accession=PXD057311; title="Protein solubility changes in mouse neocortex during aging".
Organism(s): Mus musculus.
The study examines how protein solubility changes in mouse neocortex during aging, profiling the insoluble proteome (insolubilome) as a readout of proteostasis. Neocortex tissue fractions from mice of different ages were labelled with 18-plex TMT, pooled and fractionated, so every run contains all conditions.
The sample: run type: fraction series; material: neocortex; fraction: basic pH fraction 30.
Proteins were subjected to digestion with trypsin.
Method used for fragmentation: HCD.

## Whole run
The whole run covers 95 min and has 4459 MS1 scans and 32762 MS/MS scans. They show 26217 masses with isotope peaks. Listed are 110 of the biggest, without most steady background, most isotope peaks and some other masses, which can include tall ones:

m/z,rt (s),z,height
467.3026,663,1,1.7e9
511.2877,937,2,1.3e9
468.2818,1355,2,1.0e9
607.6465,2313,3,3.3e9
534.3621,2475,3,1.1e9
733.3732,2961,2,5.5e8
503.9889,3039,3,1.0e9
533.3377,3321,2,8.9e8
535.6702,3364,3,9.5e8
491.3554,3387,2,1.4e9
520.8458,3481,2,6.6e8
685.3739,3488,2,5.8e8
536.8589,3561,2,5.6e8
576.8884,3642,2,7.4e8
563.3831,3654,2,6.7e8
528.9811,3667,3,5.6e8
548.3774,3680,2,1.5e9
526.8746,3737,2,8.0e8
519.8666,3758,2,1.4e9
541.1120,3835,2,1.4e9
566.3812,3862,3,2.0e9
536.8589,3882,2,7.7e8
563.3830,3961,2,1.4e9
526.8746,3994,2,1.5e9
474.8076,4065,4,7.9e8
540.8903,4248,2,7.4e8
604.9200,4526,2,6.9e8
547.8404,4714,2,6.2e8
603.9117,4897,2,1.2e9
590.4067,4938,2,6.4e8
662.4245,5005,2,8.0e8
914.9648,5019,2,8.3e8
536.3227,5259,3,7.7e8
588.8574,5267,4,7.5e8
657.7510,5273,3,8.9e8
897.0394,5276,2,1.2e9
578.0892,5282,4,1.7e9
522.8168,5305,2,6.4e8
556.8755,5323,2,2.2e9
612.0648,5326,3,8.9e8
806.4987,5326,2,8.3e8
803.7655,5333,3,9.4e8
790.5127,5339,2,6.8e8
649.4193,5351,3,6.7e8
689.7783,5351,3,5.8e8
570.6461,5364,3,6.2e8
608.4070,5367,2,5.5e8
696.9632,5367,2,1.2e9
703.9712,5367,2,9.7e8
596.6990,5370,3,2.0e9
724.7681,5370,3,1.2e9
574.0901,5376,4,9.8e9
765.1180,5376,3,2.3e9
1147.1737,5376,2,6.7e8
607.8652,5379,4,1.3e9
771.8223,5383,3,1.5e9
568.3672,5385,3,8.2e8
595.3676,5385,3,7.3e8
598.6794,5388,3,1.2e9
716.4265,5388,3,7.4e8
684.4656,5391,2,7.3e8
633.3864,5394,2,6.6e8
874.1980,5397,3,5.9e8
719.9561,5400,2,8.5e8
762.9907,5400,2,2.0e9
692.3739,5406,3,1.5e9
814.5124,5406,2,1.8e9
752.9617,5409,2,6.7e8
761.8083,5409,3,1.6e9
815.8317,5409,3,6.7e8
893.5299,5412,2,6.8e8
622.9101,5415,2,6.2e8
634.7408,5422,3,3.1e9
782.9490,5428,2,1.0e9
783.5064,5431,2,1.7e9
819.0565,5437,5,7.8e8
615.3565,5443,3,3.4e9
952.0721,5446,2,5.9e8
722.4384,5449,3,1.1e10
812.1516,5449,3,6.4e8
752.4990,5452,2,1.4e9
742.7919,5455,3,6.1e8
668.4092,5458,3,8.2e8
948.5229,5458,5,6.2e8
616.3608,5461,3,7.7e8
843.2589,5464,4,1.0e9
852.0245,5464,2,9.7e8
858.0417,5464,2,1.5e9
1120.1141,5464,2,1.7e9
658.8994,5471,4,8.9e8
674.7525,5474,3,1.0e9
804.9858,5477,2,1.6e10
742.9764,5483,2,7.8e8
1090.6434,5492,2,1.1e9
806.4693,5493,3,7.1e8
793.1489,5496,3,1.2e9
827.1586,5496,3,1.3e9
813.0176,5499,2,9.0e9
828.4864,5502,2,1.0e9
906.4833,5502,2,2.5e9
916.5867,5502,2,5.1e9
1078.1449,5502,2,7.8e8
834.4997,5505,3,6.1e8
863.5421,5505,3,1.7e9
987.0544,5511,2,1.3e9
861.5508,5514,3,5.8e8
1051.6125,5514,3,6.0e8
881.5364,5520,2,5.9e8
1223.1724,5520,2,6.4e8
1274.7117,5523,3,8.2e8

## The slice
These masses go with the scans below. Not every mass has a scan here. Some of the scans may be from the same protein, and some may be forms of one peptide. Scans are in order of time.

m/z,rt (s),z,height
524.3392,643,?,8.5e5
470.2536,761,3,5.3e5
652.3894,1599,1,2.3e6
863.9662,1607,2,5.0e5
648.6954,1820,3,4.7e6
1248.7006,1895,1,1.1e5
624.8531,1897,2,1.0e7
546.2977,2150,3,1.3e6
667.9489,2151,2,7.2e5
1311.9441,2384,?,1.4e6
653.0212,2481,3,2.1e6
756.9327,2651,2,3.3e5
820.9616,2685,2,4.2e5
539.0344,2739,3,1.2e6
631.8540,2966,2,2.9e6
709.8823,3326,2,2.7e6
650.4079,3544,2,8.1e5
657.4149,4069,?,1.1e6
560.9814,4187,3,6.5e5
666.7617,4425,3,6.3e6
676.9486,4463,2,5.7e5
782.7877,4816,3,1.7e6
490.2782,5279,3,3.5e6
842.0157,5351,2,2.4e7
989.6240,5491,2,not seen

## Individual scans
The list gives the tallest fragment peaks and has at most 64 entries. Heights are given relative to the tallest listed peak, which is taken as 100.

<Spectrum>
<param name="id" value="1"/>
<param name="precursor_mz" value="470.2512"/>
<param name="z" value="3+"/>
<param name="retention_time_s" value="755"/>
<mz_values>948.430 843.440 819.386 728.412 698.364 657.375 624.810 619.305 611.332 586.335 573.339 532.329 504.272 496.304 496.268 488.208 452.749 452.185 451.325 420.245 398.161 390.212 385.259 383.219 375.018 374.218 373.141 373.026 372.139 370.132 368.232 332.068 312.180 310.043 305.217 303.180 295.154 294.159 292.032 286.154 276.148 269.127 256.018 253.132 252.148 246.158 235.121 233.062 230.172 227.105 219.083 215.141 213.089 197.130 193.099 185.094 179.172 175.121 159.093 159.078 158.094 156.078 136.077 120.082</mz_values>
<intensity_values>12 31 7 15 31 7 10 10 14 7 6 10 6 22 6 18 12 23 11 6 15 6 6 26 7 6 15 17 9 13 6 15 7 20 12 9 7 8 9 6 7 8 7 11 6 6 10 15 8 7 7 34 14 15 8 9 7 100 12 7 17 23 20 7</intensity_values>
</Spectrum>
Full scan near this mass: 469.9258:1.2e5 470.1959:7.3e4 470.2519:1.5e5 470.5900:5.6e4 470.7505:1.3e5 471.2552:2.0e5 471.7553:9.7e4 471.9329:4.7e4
Peak identities: 158.09 [y(1)-NH3] | 175.12 [y(1)] | 253.13 [y(4) 2+] | 286.15 [y(2)-NH3] | 303.18 [y(2)] | 305.22 [intact tag] | 374.22 [y(3)] | 452.75 [b(5) 2+] | 573.34 [b(2)-NH3] | 619.31 [y(5)] | 819.39 [y(7)] | 948.43 [y(8)]
Likeliest peptide: [TMTpro]-REAENMAQR 0.99

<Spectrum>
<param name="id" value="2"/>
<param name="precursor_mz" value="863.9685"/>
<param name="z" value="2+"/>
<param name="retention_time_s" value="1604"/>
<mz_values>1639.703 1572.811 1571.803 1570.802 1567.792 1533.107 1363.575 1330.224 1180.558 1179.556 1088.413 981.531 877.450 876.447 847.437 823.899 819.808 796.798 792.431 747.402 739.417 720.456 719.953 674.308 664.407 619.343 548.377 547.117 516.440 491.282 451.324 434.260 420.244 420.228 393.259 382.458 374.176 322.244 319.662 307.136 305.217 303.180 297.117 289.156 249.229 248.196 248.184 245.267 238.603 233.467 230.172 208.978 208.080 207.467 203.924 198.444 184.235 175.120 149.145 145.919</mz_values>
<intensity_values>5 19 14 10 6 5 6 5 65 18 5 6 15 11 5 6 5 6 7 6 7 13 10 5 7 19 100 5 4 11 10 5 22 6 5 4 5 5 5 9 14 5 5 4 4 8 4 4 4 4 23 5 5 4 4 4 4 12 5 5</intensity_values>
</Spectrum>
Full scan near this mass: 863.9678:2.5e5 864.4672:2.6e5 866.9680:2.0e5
Peak identities: 305.22 [intact tag] | 420.24 [b(1)] | 451.32 [y(1)] | 491.28 [b(2)] | 548.38 [y(2)] | 619.34 [b(3)] | 747.40 [b(4)] | 876.45 [b(5)] | 1179.56 [b(8)]
Likeliest peptide: [TMTpro]-DAQQESTDPK[TMTpro] 0.99

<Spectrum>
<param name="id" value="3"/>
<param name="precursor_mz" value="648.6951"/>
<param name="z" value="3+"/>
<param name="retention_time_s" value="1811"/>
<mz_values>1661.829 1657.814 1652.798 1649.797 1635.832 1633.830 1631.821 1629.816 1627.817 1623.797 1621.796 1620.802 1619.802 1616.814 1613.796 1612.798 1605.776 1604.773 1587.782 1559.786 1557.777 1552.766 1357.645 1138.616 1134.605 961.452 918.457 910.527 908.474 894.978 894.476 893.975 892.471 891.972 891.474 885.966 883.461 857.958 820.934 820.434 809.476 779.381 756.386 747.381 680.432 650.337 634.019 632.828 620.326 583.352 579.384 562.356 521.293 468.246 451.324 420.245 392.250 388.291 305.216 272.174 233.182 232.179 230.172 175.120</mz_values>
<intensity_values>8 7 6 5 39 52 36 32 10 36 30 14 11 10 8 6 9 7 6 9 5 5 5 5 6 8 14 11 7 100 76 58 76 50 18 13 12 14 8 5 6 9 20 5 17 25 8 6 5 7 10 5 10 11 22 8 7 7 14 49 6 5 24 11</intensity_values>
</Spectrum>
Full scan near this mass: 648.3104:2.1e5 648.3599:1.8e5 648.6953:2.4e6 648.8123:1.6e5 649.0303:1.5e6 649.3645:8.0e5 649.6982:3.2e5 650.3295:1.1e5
Peak identities: 305.22 [intact tag] | 392.25 [b(1)] | 451.32 [y(1)] | 468.25 [b(5) 2+] | 521.29 [b(2)] | 562.36 [y(2)-NH3] | 579.38 [y(2)] | 583.35 [y(7) 2+] | 632.83 [b(8) 2+] | 650.34 [b(3)] | 680.43 [y(3)] | 747.38 [b(10) 2+] | 779.38 [b(4)] | 809.48 [y(4)] | 910.53 [y(5)] | 918.46 [b(5)-NH3]
Likeliest peptide: [TMTpro]-SEEERVTETQK[TMTpro] 0.90

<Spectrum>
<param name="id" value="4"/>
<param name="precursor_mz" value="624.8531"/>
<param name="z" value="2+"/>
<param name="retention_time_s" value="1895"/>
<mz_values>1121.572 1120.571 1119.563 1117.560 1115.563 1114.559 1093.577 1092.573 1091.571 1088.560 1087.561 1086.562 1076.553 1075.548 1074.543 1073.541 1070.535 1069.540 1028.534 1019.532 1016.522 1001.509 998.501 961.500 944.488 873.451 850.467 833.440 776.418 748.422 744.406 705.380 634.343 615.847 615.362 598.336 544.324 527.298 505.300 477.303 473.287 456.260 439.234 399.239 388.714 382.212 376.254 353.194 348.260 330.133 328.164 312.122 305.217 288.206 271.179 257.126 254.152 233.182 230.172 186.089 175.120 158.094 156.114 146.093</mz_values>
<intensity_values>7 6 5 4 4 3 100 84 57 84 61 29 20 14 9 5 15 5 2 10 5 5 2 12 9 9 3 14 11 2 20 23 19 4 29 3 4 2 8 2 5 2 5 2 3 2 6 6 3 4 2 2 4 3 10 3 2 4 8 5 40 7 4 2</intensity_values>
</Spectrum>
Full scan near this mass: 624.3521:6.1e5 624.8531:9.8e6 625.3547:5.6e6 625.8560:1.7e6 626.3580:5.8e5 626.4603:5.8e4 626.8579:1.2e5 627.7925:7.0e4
Peak identities: 158.09 [y(1)-NH3] | 175.12 [y(1)] | 257.13 [internal-AGQ] | 271.18 [y(2)-NH3] | 288.21 [y(2)] | 305.22 [intact tag] | 312.12 [internal-EEA-H2O] | 328.16 [internal-AAGQ] | 330.13 [internal-EEA] | 348.26 [a(1)] | 376.25 [b(1)] | 399.24 [y(3)-NH3] | 456.26 [y(4)-NH3] | 473.29 [y(4)] | 477.30 [a(2)] | 505.30 [b(2)] | 527.30 [y(5)-NH3] | 544.32 [y(5)] | 598.34 [y(6)-NH3] | 615.36 [y(6)] | 615.85 [prec-H2O 2+] | 634.34 [b(3)] | 705.38 [b(4)] | 744.41 [y(7)] | 748.42 [a(5)] | 776.42 [b(5)] | 833.44 [b(6)] | 873.45 [y(8)] | 961.50 [b(7)]
Likeliest peptide: [TMTpro]-AEEAAGQLR 0.99

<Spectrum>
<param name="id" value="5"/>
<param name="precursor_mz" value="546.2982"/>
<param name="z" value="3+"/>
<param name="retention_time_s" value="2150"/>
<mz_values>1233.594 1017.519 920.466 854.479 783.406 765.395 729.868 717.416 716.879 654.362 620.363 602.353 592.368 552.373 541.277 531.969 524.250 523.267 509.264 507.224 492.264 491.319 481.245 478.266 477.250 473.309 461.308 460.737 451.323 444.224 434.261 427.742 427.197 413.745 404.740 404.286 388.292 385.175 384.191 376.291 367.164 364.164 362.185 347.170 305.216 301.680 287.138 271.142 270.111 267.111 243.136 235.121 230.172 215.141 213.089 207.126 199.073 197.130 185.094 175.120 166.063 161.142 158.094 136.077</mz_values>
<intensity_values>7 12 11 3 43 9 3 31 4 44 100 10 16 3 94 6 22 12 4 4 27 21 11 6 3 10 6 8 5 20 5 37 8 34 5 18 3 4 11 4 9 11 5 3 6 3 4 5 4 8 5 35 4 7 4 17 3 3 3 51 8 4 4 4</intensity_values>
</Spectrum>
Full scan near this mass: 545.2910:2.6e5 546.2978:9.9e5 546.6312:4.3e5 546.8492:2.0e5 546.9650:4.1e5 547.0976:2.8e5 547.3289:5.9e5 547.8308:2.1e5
Peak identities: 158.09 [y(1)-NH3] | 175.12 [y(1)] | 207.13 [internal-PH-CO] | 215.14 [internal-EL-CO] | 235.12 [internal-PH] | 243.14 [internal-EL] | 267.11 [internal-HE] | 270.11 [internal-PGD] | 271.14 [y(5) 2+] | 305.22 [intact tag] | 347.17 [y(3)] | 364.16 [internal-EPH] | 367.16 [internal-PPGD] | 376.29 [a(1)] | 404.29 [b(1)] | 427.20 [y(4)-NH3] | 427.74 [b(5) 2+] | 444.22 [y(4)] | 460.74 [y(8) 2+] | 473.31 [b(2)-H2O] | 477.25 [internal-PHEL] | 491.32 [b(2)] | 492.26 [b(6) 2+] | 509.26 [y(9) 2+] | 523.27 [y(5)-H2O] | 524.25 [y(5)-NH3] | 541.28 [y(5)] | 592.37 [a(3)] | 602.35 [b(3)-H2O] | 620.36 [b(3)] | 654.36 [y(6)] | 717.42 [b(4)] | 765.40 [y(7)-H2O] | 783.41 [y(7)] | 854.48 [b(5)] | 920.47 [y(8)] | 1017.52 [y(9)] | 1233.59 [y(11)]
Likeliest peptide: [TMTpro]-VSEPHELPPGDR 0.99

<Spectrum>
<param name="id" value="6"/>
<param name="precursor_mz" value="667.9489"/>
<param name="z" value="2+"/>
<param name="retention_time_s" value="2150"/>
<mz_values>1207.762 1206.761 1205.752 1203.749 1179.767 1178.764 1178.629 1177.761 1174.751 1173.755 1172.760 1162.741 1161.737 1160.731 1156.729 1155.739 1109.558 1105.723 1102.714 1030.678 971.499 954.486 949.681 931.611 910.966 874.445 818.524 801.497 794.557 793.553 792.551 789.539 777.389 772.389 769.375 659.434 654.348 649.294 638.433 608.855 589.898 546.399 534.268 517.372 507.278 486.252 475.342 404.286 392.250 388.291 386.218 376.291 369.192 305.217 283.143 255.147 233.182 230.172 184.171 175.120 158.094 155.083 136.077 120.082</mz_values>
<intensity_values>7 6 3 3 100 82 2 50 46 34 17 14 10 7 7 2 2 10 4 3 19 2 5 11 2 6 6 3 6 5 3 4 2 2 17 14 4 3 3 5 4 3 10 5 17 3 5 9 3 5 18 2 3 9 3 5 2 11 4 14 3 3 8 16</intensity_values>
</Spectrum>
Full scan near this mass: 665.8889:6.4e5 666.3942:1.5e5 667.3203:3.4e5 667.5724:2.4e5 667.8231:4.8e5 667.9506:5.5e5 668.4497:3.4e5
Peak identities: 158.09 [y(1)-NH3] | 175.12 [y(1)] | 305.22 [intact tag] | 369.19 [y(4)-NH3] | 376.29 [a(1)] | 386.22 [y(4)] | 404.29 [b(1)] | 517.37 [b(2)] | 659.43 [prec-NH3 2+] | 801.50 [y(5)-NH3] | 818.52 [y(5)] | 931.61 [y(6)] | 949.68 [b(3)]
Likeliest peptide: [TMTpro]-VLK[TMTpro]PGGR 0.90

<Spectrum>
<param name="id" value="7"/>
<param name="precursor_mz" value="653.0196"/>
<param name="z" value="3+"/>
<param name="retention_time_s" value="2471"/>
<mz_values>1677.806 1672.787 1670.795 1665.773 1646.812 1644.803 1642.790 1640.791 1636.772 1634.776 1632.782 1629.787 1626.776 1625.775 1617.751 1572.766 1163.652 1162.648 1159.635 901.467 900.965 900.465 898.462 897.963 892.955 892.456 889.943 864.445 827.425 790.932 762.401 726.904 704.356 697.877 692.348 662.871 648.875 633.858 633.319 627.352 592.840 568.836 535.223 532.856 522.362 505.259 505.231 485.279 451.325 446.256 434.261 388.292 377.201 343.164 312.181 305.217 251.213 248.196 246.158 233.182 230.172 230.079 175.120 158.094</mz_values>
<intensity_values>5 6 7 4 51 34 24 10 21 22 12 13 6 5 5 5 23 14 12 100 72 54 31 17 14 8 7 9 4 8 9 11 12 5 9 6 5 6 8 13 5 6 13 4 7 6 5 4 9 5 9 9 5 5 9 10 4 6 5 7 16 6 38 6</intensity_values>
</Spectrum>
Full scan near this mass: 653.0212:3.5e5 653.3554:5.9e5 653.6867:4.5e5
Peak identities: 158.09 [y(1)-NH3] | 175.12 [y(1)] | 246.16 [y(2)] | 305.22 [intact tag] | 377.20 [y(3)] | 434.26 [b(1)] | 505.26 [y(4)] | 568.84 [y(7) 2+] | 627.35 [b(5) 2+] | 633.32 [y(5)] | 662.87 [b(6) 2+] | 692.35 [b(3)] | 697.88 [y(9) 2+] | 704.36 [y(6)] | 726.90 [b(7) 2+] | 762.40 [y(10) 2+] | 790.93 [b(8) 2+]
Likeliest peptide: [TMTpro]-EEEEK[TMTpro]AQQMAR 0.99

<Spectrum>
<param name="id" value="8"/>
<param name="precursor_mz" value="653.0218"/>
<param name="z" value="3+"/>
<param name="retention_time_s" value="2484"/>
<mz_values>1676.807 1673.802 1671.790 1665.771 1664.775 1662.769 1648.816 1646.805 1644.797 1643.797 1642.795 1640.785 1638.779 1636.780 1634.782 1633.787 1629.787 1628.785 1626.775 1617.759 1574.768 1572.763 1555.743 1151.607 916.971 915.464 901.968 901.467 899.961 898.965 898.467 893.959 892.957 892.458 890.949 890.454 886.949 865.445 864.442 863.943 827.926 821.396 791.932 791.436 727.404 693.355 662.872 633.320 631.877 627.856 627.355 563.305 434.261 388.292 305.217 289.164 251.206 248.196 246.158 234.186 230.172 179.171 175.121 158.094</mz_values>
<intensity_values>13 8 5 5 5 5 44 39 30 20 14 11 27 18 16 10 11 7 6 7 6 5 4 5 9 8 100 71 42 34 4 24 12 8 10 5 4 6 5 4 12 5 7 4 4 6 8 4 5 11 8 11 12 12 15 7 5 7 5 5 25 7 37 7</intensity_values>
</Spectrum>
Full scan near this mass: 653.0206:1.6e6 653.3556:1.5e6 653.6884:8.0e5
Same precursor as scan 7 and at about the same time. Recurring here: scan 7's b(1), b(5) 2+, b(6) 2+, y(1), y(2) and y(5).
Peak identities: 158.09 [y(1)-NH3] | 175.12 [y(1)] | 246.16 [y(2)] | 305.22 [intact tag] | 434.26 [b(1)] | 563.31 [b(2)] | 627.36 [b(5) 2+] | 627.86 [b(5) 2+ 13C] | 633.32 [y(5)] | 662.87 [b(6) 2+] | 821.40 [b(4)]
Likeliest peptide: [TMTpro]-EEEEK[TMTpro]AQQMAR 0.90

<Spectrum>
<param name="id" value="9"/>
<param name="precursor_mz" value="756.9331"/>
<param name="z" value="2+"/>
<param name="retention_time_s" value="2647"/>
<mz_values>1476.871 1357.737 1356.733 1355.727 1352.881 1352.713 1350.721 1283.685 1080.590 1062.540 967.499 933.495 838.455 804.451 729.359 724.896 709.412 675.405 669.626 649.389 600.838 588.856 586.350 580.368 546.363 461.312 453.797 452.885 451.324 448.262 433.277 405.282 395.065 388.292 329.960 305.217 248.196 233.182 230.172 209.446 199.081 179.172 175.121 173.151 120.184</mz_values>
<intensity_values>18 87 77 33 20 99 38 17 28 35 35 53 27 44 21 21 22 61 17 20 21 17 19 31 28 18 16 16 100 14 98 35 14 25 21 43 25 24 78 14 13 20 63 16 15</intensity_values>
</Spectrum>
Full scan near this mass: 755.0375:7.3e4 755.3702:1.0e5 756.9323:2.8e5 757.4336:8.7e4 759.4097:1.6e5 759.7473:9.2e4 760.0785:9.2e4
Peak identities: 305.22 [intact tag] | 405.28 [a(1)] | 433.28 [b(1)] | 451.32 [y(1)] | 546.36 [b(2)] | 580.37 [y(2)] | 675.41 [b(3)] | 709.41 [y(3)] | 804.45 [b(4)] | 838.46 [y(4)] | 933.50 [b(5)] | 967.50 [y(5)] | 1062.54 [b(6)] | 1080.59 [y(6)]
Likeliest peptide: [TMTpro]-QLEEEEK[TMTpro] 0.99

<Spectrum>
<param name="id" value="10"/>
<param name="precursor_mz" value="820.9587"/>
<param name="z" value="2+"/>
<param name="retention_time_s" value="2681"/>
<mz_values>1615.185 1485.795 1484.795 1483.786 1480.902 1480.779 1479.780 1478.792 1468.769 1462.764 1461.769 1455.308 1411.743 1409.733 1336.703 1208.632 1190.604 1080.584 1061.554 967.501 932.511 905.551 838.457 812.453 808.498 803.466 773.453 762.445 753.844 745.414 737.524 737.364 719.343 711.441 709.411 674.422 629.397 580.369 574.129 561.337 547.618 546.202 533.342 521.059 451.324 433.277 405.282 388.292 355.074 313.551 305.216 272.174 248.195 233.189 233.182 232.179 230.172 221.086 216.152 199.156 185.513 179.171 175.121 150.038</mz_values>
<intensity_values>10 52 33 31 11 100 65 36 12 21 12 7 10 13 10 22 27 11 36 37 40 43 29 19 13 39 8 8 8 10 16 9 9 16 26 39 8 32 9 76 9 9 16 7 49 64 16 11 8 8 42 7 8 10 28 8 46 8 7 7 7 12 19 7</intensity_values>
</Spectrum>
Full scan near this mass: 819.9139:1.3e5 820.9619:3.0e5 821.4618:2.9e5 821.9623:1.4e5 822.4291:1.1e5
Relative to scan 9, this peptide measures about 128.05 Da heavier. The peaks in common include that scan's b(1), y(1), y(2), y(3), y(4), y(5) and y(6). Moved by the same mass: scan 9's b(2) to 674.42 (b(3) here), b(3) to 803.47 (b(4) here), b(4) to 932.51 (b(5) here), b(5) to 1061.55 (b(6) here), b(6) to 1190.60 (b(7) here).
Peak identities: 305.22 [intact tag] | 405.28 [a(1)] | 433.28 [b(1)] | 451.32 [y(1)] | 533.34 [a(2)] | 561.34 [b(2)] | 580.37 [y(2)] | 674.42 [b(3)] | 709.41 [y(3)] | 803.47 [b(4)] | 812.45 [prec-NH3 2+] | 838.46 [y(4)] | 932.51 [b(5)] | 967.50 [y(5)] | 1061.55 [b(6)] | 1080.58 [y(6)] | 1190.60 [b(7)]
Likeliest peptide: [TMTpro]-QQLEEEEK[TMTpro] 0.99

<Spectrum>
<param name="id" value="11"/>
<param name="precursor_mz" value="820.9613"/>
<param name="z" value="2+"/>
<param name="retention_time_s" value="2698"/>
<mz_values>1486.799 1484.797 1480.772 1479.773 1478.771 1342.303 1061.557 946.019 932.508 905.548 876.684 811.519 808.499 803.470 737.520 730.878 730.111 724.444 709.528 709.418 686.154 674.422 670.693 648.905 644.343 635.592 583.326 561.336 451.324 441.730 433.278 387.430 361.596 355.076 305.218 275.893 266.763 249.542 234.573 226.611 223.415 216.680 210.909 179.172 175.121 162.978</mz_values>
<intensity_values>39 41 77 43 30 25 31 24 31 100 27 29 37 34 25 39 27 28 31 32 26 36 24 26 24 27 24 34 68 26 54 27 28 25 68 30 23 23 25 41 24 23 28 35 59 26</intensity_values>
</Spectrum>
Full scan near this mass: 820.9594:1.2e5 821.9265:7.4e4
The same precursor as scan 10 and at about the same time. Shared peaks include that scan's b(1), b(2), b(3), b(4), b(5), b(6), y(1) and y(3).
Peak identities: 305.22 [intact tag] | 433.28 [b(1)] | 451.32 [y(1)] | 561.34 [b(2)] | 674.42 [b(3)] | 709.42 [y(3)] | 803.47 [b(4)] | 932.51 [b(5)] | 1061.56 [b(6)]
Likeliest peptide: [TMTpro]-QQLEEEEK[TMTpro] 0.99

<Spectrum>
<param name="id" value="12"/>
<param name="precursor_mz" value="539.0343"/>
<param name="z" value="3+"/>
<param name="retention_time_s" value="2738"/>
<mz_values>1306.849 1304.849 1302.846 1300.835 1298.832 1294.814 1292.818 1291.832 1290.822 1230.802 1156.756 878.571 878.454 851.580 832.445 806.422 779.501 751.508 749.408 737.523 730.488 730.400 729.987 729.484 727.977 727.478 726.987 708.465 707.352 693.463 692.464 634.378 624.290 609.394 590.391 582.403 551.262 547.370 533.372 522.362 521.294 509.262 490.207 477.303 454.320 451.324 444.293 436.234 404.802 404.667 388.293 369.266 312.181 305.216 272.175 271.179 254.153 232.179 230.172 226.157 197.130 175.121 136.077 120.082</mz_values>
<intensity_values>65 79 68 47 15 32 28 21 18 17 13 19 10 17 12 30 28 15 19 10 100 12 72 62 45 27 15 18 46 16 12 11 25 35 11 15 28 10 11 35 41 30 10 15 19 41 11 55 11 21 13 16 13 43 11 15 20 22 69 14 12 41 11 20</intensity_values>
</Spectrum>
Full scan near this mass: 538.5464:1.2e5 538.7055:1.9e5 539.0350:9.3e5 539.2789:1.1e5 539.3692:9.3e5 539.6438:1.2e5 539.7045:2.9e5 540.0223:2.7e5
Peak identities: 305.22 [intact tag] | 369.27 [b(1) 2+] | 451.32 [y(1)] | 454.32 [b(3) 2+] | 522.36 [y(2)] | 547.37 [b(5) 2+] | 609.39 [y(3)] | 708.47 [y(4)] | 737.52 [b(1)] | 779.50 [y(5)] | 878.57 [y(6)]
Likeliest peptide: [TMTpro]-K[TMTpro]VAVSAK[TMTpro] 0.90

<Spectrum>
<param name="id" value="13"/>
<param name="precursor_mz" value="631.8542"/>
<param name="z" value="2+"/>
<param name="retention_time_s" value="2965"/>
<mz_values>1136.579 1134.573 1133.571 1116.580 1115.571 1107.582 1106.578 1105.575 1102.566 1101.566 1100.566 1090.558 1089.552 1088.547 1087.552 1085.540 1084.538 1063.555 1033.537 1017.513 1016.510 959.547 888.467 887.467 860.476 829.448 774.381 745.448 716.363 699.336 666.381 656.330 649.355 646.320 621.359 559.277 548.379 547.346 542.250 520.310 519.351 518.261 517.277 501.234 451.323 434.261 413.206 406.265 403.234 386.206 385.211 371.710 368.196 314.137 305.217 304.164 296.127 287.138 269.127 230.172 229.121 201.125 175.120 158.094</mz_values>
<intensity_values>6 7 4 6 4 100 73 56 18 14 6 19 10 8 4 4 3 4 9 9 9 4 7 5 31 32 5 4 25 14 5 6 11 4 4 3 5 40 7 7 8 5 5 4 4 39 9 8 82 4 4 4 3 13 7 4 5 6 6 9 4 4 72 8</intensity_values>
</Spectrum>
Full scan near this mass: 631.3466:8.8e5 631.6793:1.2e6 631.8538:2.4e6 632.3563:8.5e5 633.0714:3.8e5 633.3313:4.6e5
Peak identities: 158.09 [y(1)-NH3] | 175.12 [y(1)] | 201.13 [internal-VE-CO] | 229.12 [internal-VE] | 287.14 [y(2)-NH3] | 296.13 [internal-PTD-H2O] | 304.16 [y(2)] | 305.22 [intact tag] | 314.14 [internal-PTD] | 386.21 [y(3)-NH3] | 403.23 [y(3)] | 406.27 [a(1)] | 413.21 [internal-PTDV] | 434.26 [b(1)] | 501.23 [y(4)-NH3] | 518.26 [y(4)] | 519.35 [a(2)] | 542.25 [internal-PTDVE] | 547.35 [b(2)] | 699.34 [y(6)-NH3] | 716.36 [y(6)] | 745.45 [b(4)] | 829.45 [y(7)] | 860.48 [b(5)] | 959.55 [b(6)]
Likeliest peptide: [TMTpro]-EIPTDVER 0.99

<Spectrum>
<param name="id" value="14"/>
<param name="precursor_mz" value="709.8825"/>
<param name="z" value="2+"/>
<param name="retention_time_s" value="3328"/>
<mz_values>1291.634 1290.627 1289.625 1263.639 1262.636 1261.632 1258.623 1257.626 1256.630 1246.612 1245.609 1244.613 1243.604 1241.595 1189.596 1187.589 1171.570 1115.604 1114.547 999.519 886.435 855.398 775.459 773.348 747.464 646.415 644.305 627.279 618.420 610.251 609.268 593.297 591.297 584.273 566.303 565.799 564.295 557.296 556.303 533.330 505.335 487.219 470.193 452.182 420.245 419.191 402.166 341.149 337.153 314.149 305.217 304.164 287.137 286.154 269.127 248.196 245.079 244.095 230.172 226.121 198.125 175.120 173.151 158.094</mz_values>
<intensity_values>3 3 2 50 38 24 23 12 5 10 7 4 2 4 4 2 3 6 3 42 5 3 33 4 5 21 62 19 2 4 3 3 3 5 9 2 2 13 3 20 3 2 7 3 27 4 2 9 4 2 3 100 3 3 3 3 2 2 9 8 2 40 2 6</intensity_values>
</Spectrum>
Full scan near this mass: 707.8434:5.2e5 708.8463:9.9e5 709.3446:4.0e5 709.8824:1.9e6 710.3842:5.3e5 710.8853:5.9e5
Peak identities: 158.09 [y(1)-NH3] | 175.12 [y(1)] | 198.13 [internal-PQ-CO] | 226.12 [internal-PQ] | 244.10 [internal-QD] | 245.08 [internal-DE] | 286.15 [y(2)-H2O] | 287.14 [y(2)-NH3] | 304.16 [y(2)] | 305.22 [intact tag] | 341.15 [internal-PQD] | 402.17 [y(3)-NH3] | 419.19 [y(3)] | 420.25 [b(1)] | 470.19 [internal-EPQD] | 505.34 [a(2)] | 533.33 [b(2)] | 618.42 [a(3)] | 627.28 [y(5)-NH3] | 644.31 [y(5)] | 646.42 [b(3)] | 747.46 [a(4)] | 773.35 [y(6)] | 775.46 [b(4)] | 886.44 [y(7)] | 999.52 [y(8)] | 1115.60 [b(7)]
Likeliest peptide: [TMTpro]-DILEPQDER 0.99

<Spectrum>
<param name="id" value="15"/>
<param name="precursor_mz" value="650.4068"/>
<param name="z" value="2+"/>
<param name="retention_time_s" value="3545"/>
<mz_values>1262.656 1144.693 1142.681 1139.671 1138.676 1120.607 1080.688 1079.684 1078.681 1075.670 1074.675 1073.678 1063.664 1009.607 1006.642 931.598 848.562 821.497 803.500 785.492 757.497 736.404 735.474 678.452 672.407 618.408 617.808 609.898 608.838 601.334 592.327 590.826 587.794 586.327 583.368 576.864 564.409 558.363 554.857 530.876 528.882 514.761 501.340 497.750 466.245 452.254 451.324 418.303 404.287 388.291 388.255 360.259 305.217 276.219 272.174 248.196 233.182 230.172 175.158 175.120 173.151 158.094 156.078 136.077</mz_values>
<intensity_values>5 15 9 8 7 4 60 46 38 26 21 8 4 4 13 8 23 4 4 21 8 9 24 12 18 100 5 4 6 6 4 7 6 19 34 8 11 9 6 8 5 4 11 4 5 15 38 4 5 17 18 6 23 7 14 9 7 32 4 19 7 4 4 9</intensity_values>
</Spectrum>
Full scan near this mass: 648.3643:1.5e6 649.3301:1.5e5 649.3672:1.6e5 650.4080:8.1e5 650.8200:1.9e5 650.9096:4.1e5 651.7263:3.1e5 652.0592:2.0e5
Peak identities: 305.22 [intact tag] | 451.32 [y(1)] | 452.25 [b(1)] | 501.34 [b(2)-CH4SO] | 558.36 [b(3)-CH4SO] | 564.41 [y(2)] | 618.41 [prec-CH4SO 2+] | 672.41 [b(5)-CH4SO] | 678.45 [y(4)] | 735.47 [y(5)] | 736.40 [b(5)] | 785.49 [b(6)-CH4SO] | 848.56 [y(6)]
Likeliest peptide: [TMTpro]-M[Oxidation]LGGGLK[TMTpro] 0.45 or [TMTpro]-M[Oxidation]LGGLGK[TMTpro] 0.30
Two adjacent residues could be the other way round.

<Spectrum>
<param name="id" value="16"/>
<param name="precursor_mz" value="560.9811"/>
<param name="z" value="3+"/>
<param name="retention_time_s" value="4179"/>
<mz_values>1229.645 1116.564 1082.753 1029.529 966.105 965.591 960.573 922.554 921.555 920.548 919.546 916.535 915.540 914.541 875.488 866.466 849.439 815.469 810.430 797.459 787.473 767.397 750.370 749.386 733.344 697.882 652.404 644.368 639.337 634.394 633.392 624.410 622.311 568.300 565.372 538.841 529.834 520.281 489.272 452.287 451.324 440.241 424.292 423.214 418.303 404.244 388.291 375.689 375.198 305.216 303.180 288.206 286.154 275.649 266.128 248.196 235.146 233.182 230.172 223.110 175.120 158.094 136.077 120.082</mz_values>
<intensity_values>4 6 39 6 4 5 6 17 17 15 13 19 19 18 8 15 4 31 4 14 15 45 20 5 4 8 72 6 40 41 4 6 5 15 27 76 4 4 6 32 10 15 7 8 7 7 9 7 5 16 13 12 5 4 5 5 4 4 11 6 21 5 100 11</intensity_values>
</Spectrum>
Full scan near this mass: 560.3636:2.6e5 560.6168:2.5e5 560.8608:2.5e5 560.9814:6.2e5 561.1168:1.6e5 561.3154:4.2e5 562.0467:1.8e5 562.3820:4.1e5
Peak identities: 120.08 [immonium F] | 136.08 [immonium Y] | 158.09 [y(1)-NH3] | 175.12 [y(1)] | 266.13 [internal-QH] | 286.15 [y(2)-NH3] | 303.18 [y(2)] | 305.22 [intact tag] | 375.69 [y(6)-NH3 2+] | 423.21 [y(3)-NH3] | 424.29 [a(1)] | 440.24 [y(3)] | 452.29 [b(1)] | 565.37 [b(2)] | 568.30 [y(4)] | 622.31 [y(5)-NH3] | 624.41 [a(3)] | 634.39 [b(3)-H2O] | 639.34 [y(5)] | 652.40 [b(3)] | 750.37 [y(6)-NH3] | 767.40 [y(6)] | 787.47 [a(4)] | 797.46 [b(4)-H2O] | 815.47 [b(4)] | 849.44 [y(7)-NH3] | 866.47 [y(7)] | 914.54 [b(5)] | 915.54 [b(5) 13C] | 916.54 [b(5) 13C2] | 1029.53 [y(8)] | 1116.56 [y(9)] | 1229.65 [y(10)]
Likeliest peptide: [TMTpro]-FLSYVQAQHQR 0.99

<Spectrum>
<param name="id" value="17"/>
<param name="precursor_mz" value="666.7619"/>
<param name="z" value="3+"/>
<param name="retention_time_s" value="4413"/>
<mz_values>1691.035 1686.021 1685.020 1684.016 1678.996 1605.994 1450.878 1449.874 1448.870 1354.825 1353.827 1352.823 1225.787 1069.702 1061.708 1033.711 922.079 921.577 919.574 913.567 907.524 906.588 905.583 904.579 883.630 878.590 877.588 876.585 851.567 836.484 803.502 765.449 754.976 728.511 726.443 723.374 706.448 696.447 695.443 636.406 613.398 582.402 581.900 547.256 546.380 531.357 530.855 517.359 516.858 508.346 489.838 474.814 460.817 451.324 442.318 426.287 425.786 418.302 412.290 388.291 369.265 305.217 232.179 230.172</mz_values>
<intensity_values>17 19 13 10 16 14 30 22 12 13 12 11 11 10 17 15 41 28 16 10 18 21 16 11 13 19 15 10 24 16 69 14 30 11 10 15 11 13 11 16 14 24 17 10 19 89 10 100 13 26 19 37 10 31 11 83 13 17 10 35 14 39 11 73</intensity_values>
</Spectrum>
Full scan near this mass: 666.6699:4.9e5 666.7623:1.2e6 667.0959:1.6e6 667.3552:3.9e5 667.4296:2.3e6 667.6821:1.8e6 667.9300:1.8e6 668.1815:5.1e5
Peak identities: 305.22 [intact tag] | 418.30 [b(1)] | 451.32 [y(1)] | 489.84 [b(3) 2+] | 508.35 [y(2)] | 546.38 [b(4) 2+] | 581.90 [b(5) 2+] | 582.40 [b(5) 2+ 13C] | 636.41 [y(3)] | 765.45 [y(4)] | 836.48 [y(5)] | 907.52 [y(6)]
Likeliest peptide: [TMTpro]-LK[TMTpro]QLAAEQGK[TMTpro] 0.90

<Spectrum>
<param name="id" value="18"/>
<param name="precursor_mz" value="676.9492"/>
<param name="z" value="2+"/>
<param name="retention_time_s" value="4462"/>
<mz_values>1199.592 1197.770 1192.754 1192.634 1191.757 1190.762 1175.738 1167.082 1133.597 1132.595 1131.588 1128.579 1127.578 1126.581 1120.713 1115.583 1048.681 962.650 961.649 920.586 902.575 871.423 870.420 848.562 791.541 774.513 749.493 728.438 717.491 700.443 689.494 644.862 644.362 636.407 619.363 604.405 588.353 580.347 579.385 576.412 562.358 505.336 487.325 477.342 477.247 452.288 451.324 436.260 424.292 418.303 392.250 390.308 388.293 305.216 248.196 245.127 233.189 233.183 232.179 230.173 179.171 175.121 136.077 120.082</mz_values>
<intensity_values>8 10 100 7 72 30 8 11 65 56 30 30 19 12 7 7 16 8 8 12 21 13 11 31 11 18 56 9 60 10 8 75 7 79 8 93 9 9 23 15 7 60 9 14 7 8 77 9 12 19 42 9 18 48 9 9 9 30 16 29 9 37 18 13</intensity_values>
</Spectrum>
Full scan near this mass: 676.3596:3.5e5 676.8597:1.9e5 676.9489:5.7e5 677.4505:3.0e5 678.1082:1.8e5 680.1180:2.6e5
Peak identities: 305.22 [intact tag] | 392.25 [b(1)] | 451.32 [y(1)] | 477.34 [a(2)] | 487.33 [b(2)-H2O] | 505.34 [b(2)] | 562.36 [y(2)-NH3] | 576.41 [a(3)] | 579.39 [y(2)] | 604.41 [b(3)] | 636.41 [y(3)] | 689.49 [a(4)] | 717.49 [b(4)] | 749.49 [y(4)] | 774.51 [b(5)] | 848.56 [y(5)] | 902.58 [b(6)] | 961.65 [y(6)] | 962.65 [y(6) 13C]
Likeliest peptide: [TMTpro]-SLVLGQK[TMTpro] 0.99

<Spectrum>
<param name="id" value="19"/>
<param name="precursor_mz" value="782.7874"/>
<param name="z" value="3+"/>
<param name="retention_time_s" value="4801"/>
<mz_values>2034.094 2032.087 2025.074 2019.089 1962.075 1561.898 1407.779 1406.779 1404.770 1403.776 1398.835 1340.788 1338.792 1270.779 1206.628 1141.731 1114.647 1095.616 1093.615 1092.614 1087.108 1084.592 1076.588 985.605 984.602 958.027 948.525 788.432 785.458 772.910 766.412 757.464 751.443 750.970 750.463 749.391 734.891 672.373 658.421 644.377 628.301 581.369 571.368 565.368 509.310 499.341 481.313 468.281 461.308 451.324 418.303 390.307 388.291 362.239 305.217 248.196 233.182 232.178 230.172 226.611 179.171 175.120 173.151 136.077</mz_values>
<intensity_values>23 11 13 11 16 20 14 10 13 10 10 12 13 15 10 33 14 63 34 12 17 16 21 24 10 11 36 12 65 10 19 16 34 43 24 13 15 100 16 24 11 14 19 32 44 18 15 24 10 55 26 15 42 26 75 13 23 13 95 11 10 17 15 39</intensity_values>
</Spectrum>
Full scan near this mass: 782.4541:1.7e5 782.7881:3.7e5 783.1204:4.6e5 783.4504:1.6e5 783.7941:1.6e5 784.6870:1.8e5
Peak identities: 136.08 [immonium Y] | 305.22 [intact tag] | 362.24 [b(1)] | 451.32 [y(1)] | 481.31 [a(2)] | 499.34 [y(3) 2+] | 509.31 [b(2)] | 565.37 [y(2)] | 571.37 [y(5) 2+] | 644.38 [a(3)] | 672.37 [b(3)] | 757.46 [a(4)] | 785.46 [b(4)] | 948.53 [b(5)] | 1076.59 [b(6)] | 1141.73 [y(5)] | 1270.78 [y(6)] | 1398.84 [y(7)] | 1561.90 [y(8)]
Likeliest peptide: [TMTpro]-GFYIYQEGSK[TMTpro]NK[TMTpro] 0.99

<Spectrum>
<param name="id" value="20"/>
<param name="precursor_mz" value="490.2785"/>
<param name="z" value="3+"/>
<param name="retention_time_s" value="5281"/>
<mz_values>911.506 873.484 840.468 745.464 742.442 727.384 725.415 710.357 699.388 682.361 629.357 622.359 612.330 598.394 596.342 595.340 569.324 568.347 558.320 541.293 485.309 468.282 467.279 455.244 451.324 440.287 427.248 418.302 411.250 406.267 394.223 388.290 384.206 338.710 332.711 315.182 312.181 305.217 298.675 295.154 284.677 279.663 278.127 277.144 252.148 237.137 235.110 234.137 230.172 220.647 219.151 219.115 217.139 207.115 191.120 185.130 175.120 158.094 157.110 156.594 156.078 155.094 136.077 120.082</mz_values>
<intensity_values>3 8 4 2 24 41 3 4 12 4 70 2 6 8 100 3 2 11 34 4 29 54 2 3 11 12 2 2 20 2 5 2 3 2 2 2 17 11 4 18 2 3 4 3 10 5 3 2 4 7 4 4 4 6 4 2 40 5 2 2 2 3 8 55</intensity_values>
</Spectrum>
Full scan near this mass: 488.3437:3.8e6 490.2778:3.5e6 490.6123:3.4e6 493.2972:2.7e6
Peak identities: 120.08 [immonium F] | 136.08 [immonium Y] | 156.59 [y(2) 2+] | 157.11 [y(1)-H2O] | 158.09 [y(1)-NH3] | 175.12 [y(1)] | 185.13 [internal-LA] | 191.12 [internal-AF-CO] | 219.12 [internal-AF] | 237.14 [internal-VH] | 279.66 [y(4) 2+] | 295.15 [y(2)-NH3] | 305.22 [intact tag] | 312.18 [y(2)] | 315.18 [y(5) 2+] | 384.21 [internal-FVH] | 394.22 [y(3)-NH3] | 411.25 [y(3)] | 440.29 [a(1)] | 455.24 [internal-AFVH] | 468.28 [b(1)] | 541.29 [y(4)-NH3] | 558.32 [y(4)] | 568.35 [a(2)] | 596.34 [b(2)] | 612.33 [y(5)-NH3] | 629.36 [y(5)] | 699.39 [a(3)] | 710.36 [b(3)-NH3] | 725.42 [y(6)-NH3] | 727.38 [b(3)] | 742.44 [y(6)] | 840.47 [b(4)] | 873.48 [y(7)] | 911.51 [b(5)]
Likeliest peptide: [TMTpro]-YQMLAFVHR 0.99

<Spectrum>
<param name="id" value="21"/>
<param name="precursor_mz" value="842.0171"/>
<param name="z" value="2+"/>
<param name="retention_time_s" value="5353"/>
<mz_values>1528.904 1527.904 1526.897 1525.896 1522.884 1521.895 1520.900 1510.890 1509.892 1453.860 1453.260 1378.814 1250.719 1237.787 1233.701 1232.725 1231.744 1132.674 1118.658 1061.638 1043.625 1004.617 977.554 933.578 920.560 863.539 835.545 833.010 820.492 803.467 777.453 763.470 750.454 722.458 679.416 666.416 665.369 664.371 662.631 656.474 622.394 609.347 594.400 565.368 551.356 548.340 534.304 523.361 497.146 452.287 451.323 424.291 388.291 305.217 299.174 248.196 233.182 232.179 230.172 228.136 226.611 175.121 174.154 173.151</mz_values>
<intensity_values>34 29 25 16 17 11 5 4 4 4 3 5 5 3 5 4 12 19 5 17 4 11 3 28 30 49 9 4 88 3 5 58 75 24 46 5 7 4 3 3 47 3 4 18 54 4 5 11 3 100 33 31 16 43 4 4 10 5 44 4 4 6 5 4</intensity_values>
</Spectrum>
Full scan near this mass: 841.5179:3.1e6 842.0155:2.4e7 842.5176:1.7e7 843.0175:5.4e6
Peak identities: 228.14 [internal-VAG] | 299.17 [internal-VAGA] | 305.22 [intact tag] | 424.29 [a(1)] | 451.32 [y(1)] | 452.29 [b(1)] | 523.36 [a(2)] | 548.34 [y(2)-NH3] | 551.36 [b(2)] | 565.37 [y(2)] | 594.40 [a(3)] | 622.39 [b(3)] | 666.42 [y(3)] | 679.42 [b(4)] | 722.46 [a(5)] | 750.45 [b(5)] | 763.47 [y(4)] | 803.47 [y(5)-NH3] | 820.49 [y(5)] | 833.01 [prec-H2O 2+] | 835.55 [a(6)] | 863.54 [b(6)] | 920.56 [b(7)] | 933.58 [y(6)] | 1004.62 [y(7)] | 1043.63 [y(8)-H2O] | 1061.64 [y(8)] | 1118.66 [b(9)] | 1132.67 [y(9)] | 1231.74 [y(10)]
Likeliest peptide: [TMTpro]-FVAGALGPTNK[TMTpro] 0.99

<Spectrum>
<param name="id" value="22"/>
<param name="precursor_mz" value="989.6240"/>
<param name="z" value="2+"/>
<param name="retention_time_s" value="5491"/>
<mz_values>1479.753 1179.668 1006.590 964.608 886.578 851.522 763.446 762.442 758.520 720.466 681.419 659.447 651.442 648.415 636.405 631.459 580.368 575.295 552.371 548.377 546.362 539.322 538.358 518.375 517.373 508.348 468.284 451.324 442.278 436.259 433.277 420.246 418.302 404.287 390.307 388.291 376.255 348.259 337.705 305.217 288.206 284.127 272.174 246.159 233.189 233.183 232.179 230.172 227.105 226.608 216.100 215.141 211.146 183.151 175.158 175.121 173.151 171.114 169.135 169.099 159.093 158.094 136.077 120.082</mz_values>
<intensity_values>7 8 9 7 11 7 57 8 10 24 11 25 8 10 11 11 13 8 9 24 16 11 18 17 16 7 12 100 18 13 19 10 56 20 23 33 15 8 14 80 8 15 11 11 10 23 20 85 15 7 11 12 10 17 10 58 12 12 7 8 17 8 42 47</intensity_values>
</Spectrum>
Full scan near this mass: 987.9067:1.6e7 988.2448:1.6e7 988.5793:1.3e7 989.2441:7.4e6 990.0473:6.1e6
Peak identities: 305.22 [intact tag] | 433.28 [b(1)] | 451.32 [y(1)] | 546.36 [b(2)] | 580.37 [y(2)] | 659.45 [b(3)] | 681.42 [y(3)] | 758.52 [b(4)] | 851.52 [y(5)] | 886.58 [b(5)] | 964.61 [y(6)]
Likeliest peptide: [TMTpro]-QLLVQQLGLTEK[TMTpro] 0.99

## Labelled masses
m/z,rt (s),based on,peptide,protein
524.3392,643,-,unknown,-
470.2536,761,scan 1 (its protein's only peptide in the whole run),[TMTpro]-REAENMAQR,Tfip11 (rests on one peptide)
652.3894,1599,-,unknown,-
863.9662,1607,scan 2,[TMTpro]-DAQQESTDPK[TMTpro],Bod1l
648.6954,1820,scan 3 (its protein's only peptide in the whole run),[TMTpro]-SEEERVTETQK[TMTpro],Rdx (rests on one peptide)
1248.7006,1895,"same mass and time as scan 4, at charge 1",[TMTpro]-AEEAAGQLR,Rdh14
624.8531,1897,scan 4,[TMTpro]-AEEAAGQLR,Rdh14
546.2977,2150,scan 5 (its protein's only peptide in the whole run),[TMTpro]-VSEPHELPPGDR,Lrrc7 (rests on one peptide)
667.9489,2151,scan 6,[TMTpro]-VLK[TMTpro]PGGR,Coq5
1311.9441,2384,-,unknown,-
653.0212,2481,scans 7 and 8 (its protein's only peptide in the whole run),[TMTpro]-EEEEK[TMTpro]AQQMAR,Hcls1 (rests on one peptide)
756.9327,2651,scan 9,[TMTpro]-QLEEEEK[TMTpro],Cerk (or a close relative)
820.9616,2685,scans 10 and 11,[TMTpro]-QQLEEEEK[TMTpro],Cerk
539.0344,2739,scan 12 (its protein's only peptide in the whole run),[TMTpro]-K[TMTpro]VAVSAK[TMTpro],Lap3 (rests on one peptide)
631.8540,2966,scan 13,[TMTpro]-EIPTDVER,Bod1l
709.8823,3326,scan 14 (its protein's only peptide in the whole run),[TMTpro]-DILEPQDER,Lrba (rests on one peptide)
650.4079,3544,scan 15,[TMTpro]-M[Oxidation]LGGGLK[TMTpro] (only a guess),-
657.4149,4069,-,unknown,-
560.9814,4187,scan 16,[TMTpro]-FLSYVQAQHQR,Coq5
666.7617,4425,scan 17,[TMTpro]-LK[TMTpro]QLAAEQGK[TMTpro],Etfdh
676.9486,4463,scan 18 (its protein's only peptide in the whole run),[TMTpro]-SLVLGQK[TMTpro],Macroh2a2 (or a close relative) (rests on one peptide)
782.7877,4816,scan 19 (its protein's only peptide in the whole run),[TMTpro]-GFYIYQEGSK[TMTpro]NK[TMTpro],Hadha (rests on one peptide)
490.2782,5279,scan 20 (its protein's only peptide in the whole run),[TMTpro]-YQMLAFVHR,Git2 (rests on one peptide)
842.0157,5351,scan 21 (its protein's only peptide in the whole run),[TMTpro]-FVAGALGPTNK[TMTpro],Mtr (rests on one peptide)
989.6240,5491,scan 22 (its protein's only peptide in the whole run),[TMTpro]-QLLVQQLGLTEK[TMTpro],Arhgef12 (rests on one peptide)

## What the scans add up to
- Scans 2 and 13: 2 peptides of Biorientation of chromosomes in cell division protein 1-like 1 (Bod1l, E9Q6J5). These scans cover residues 304-313 and 1448-1455 of its 3032 residues.
- Scans 6 and 16: 2 peptides of 2-methoxy-6-polyprenyl-1,4-benzoquinol methylase, mitochondrial (Coq5, Q9CXI0). These scans cover residues 124-134 and 235-241 of its 327 residues.
- Scans 9, 10 and 11: 2 peptides of Ceramide kinase (Cerk, Q8K4Q7). These scans cover residues 359-366 of its 531 residues. 1 of the peptides could also come from a close relative.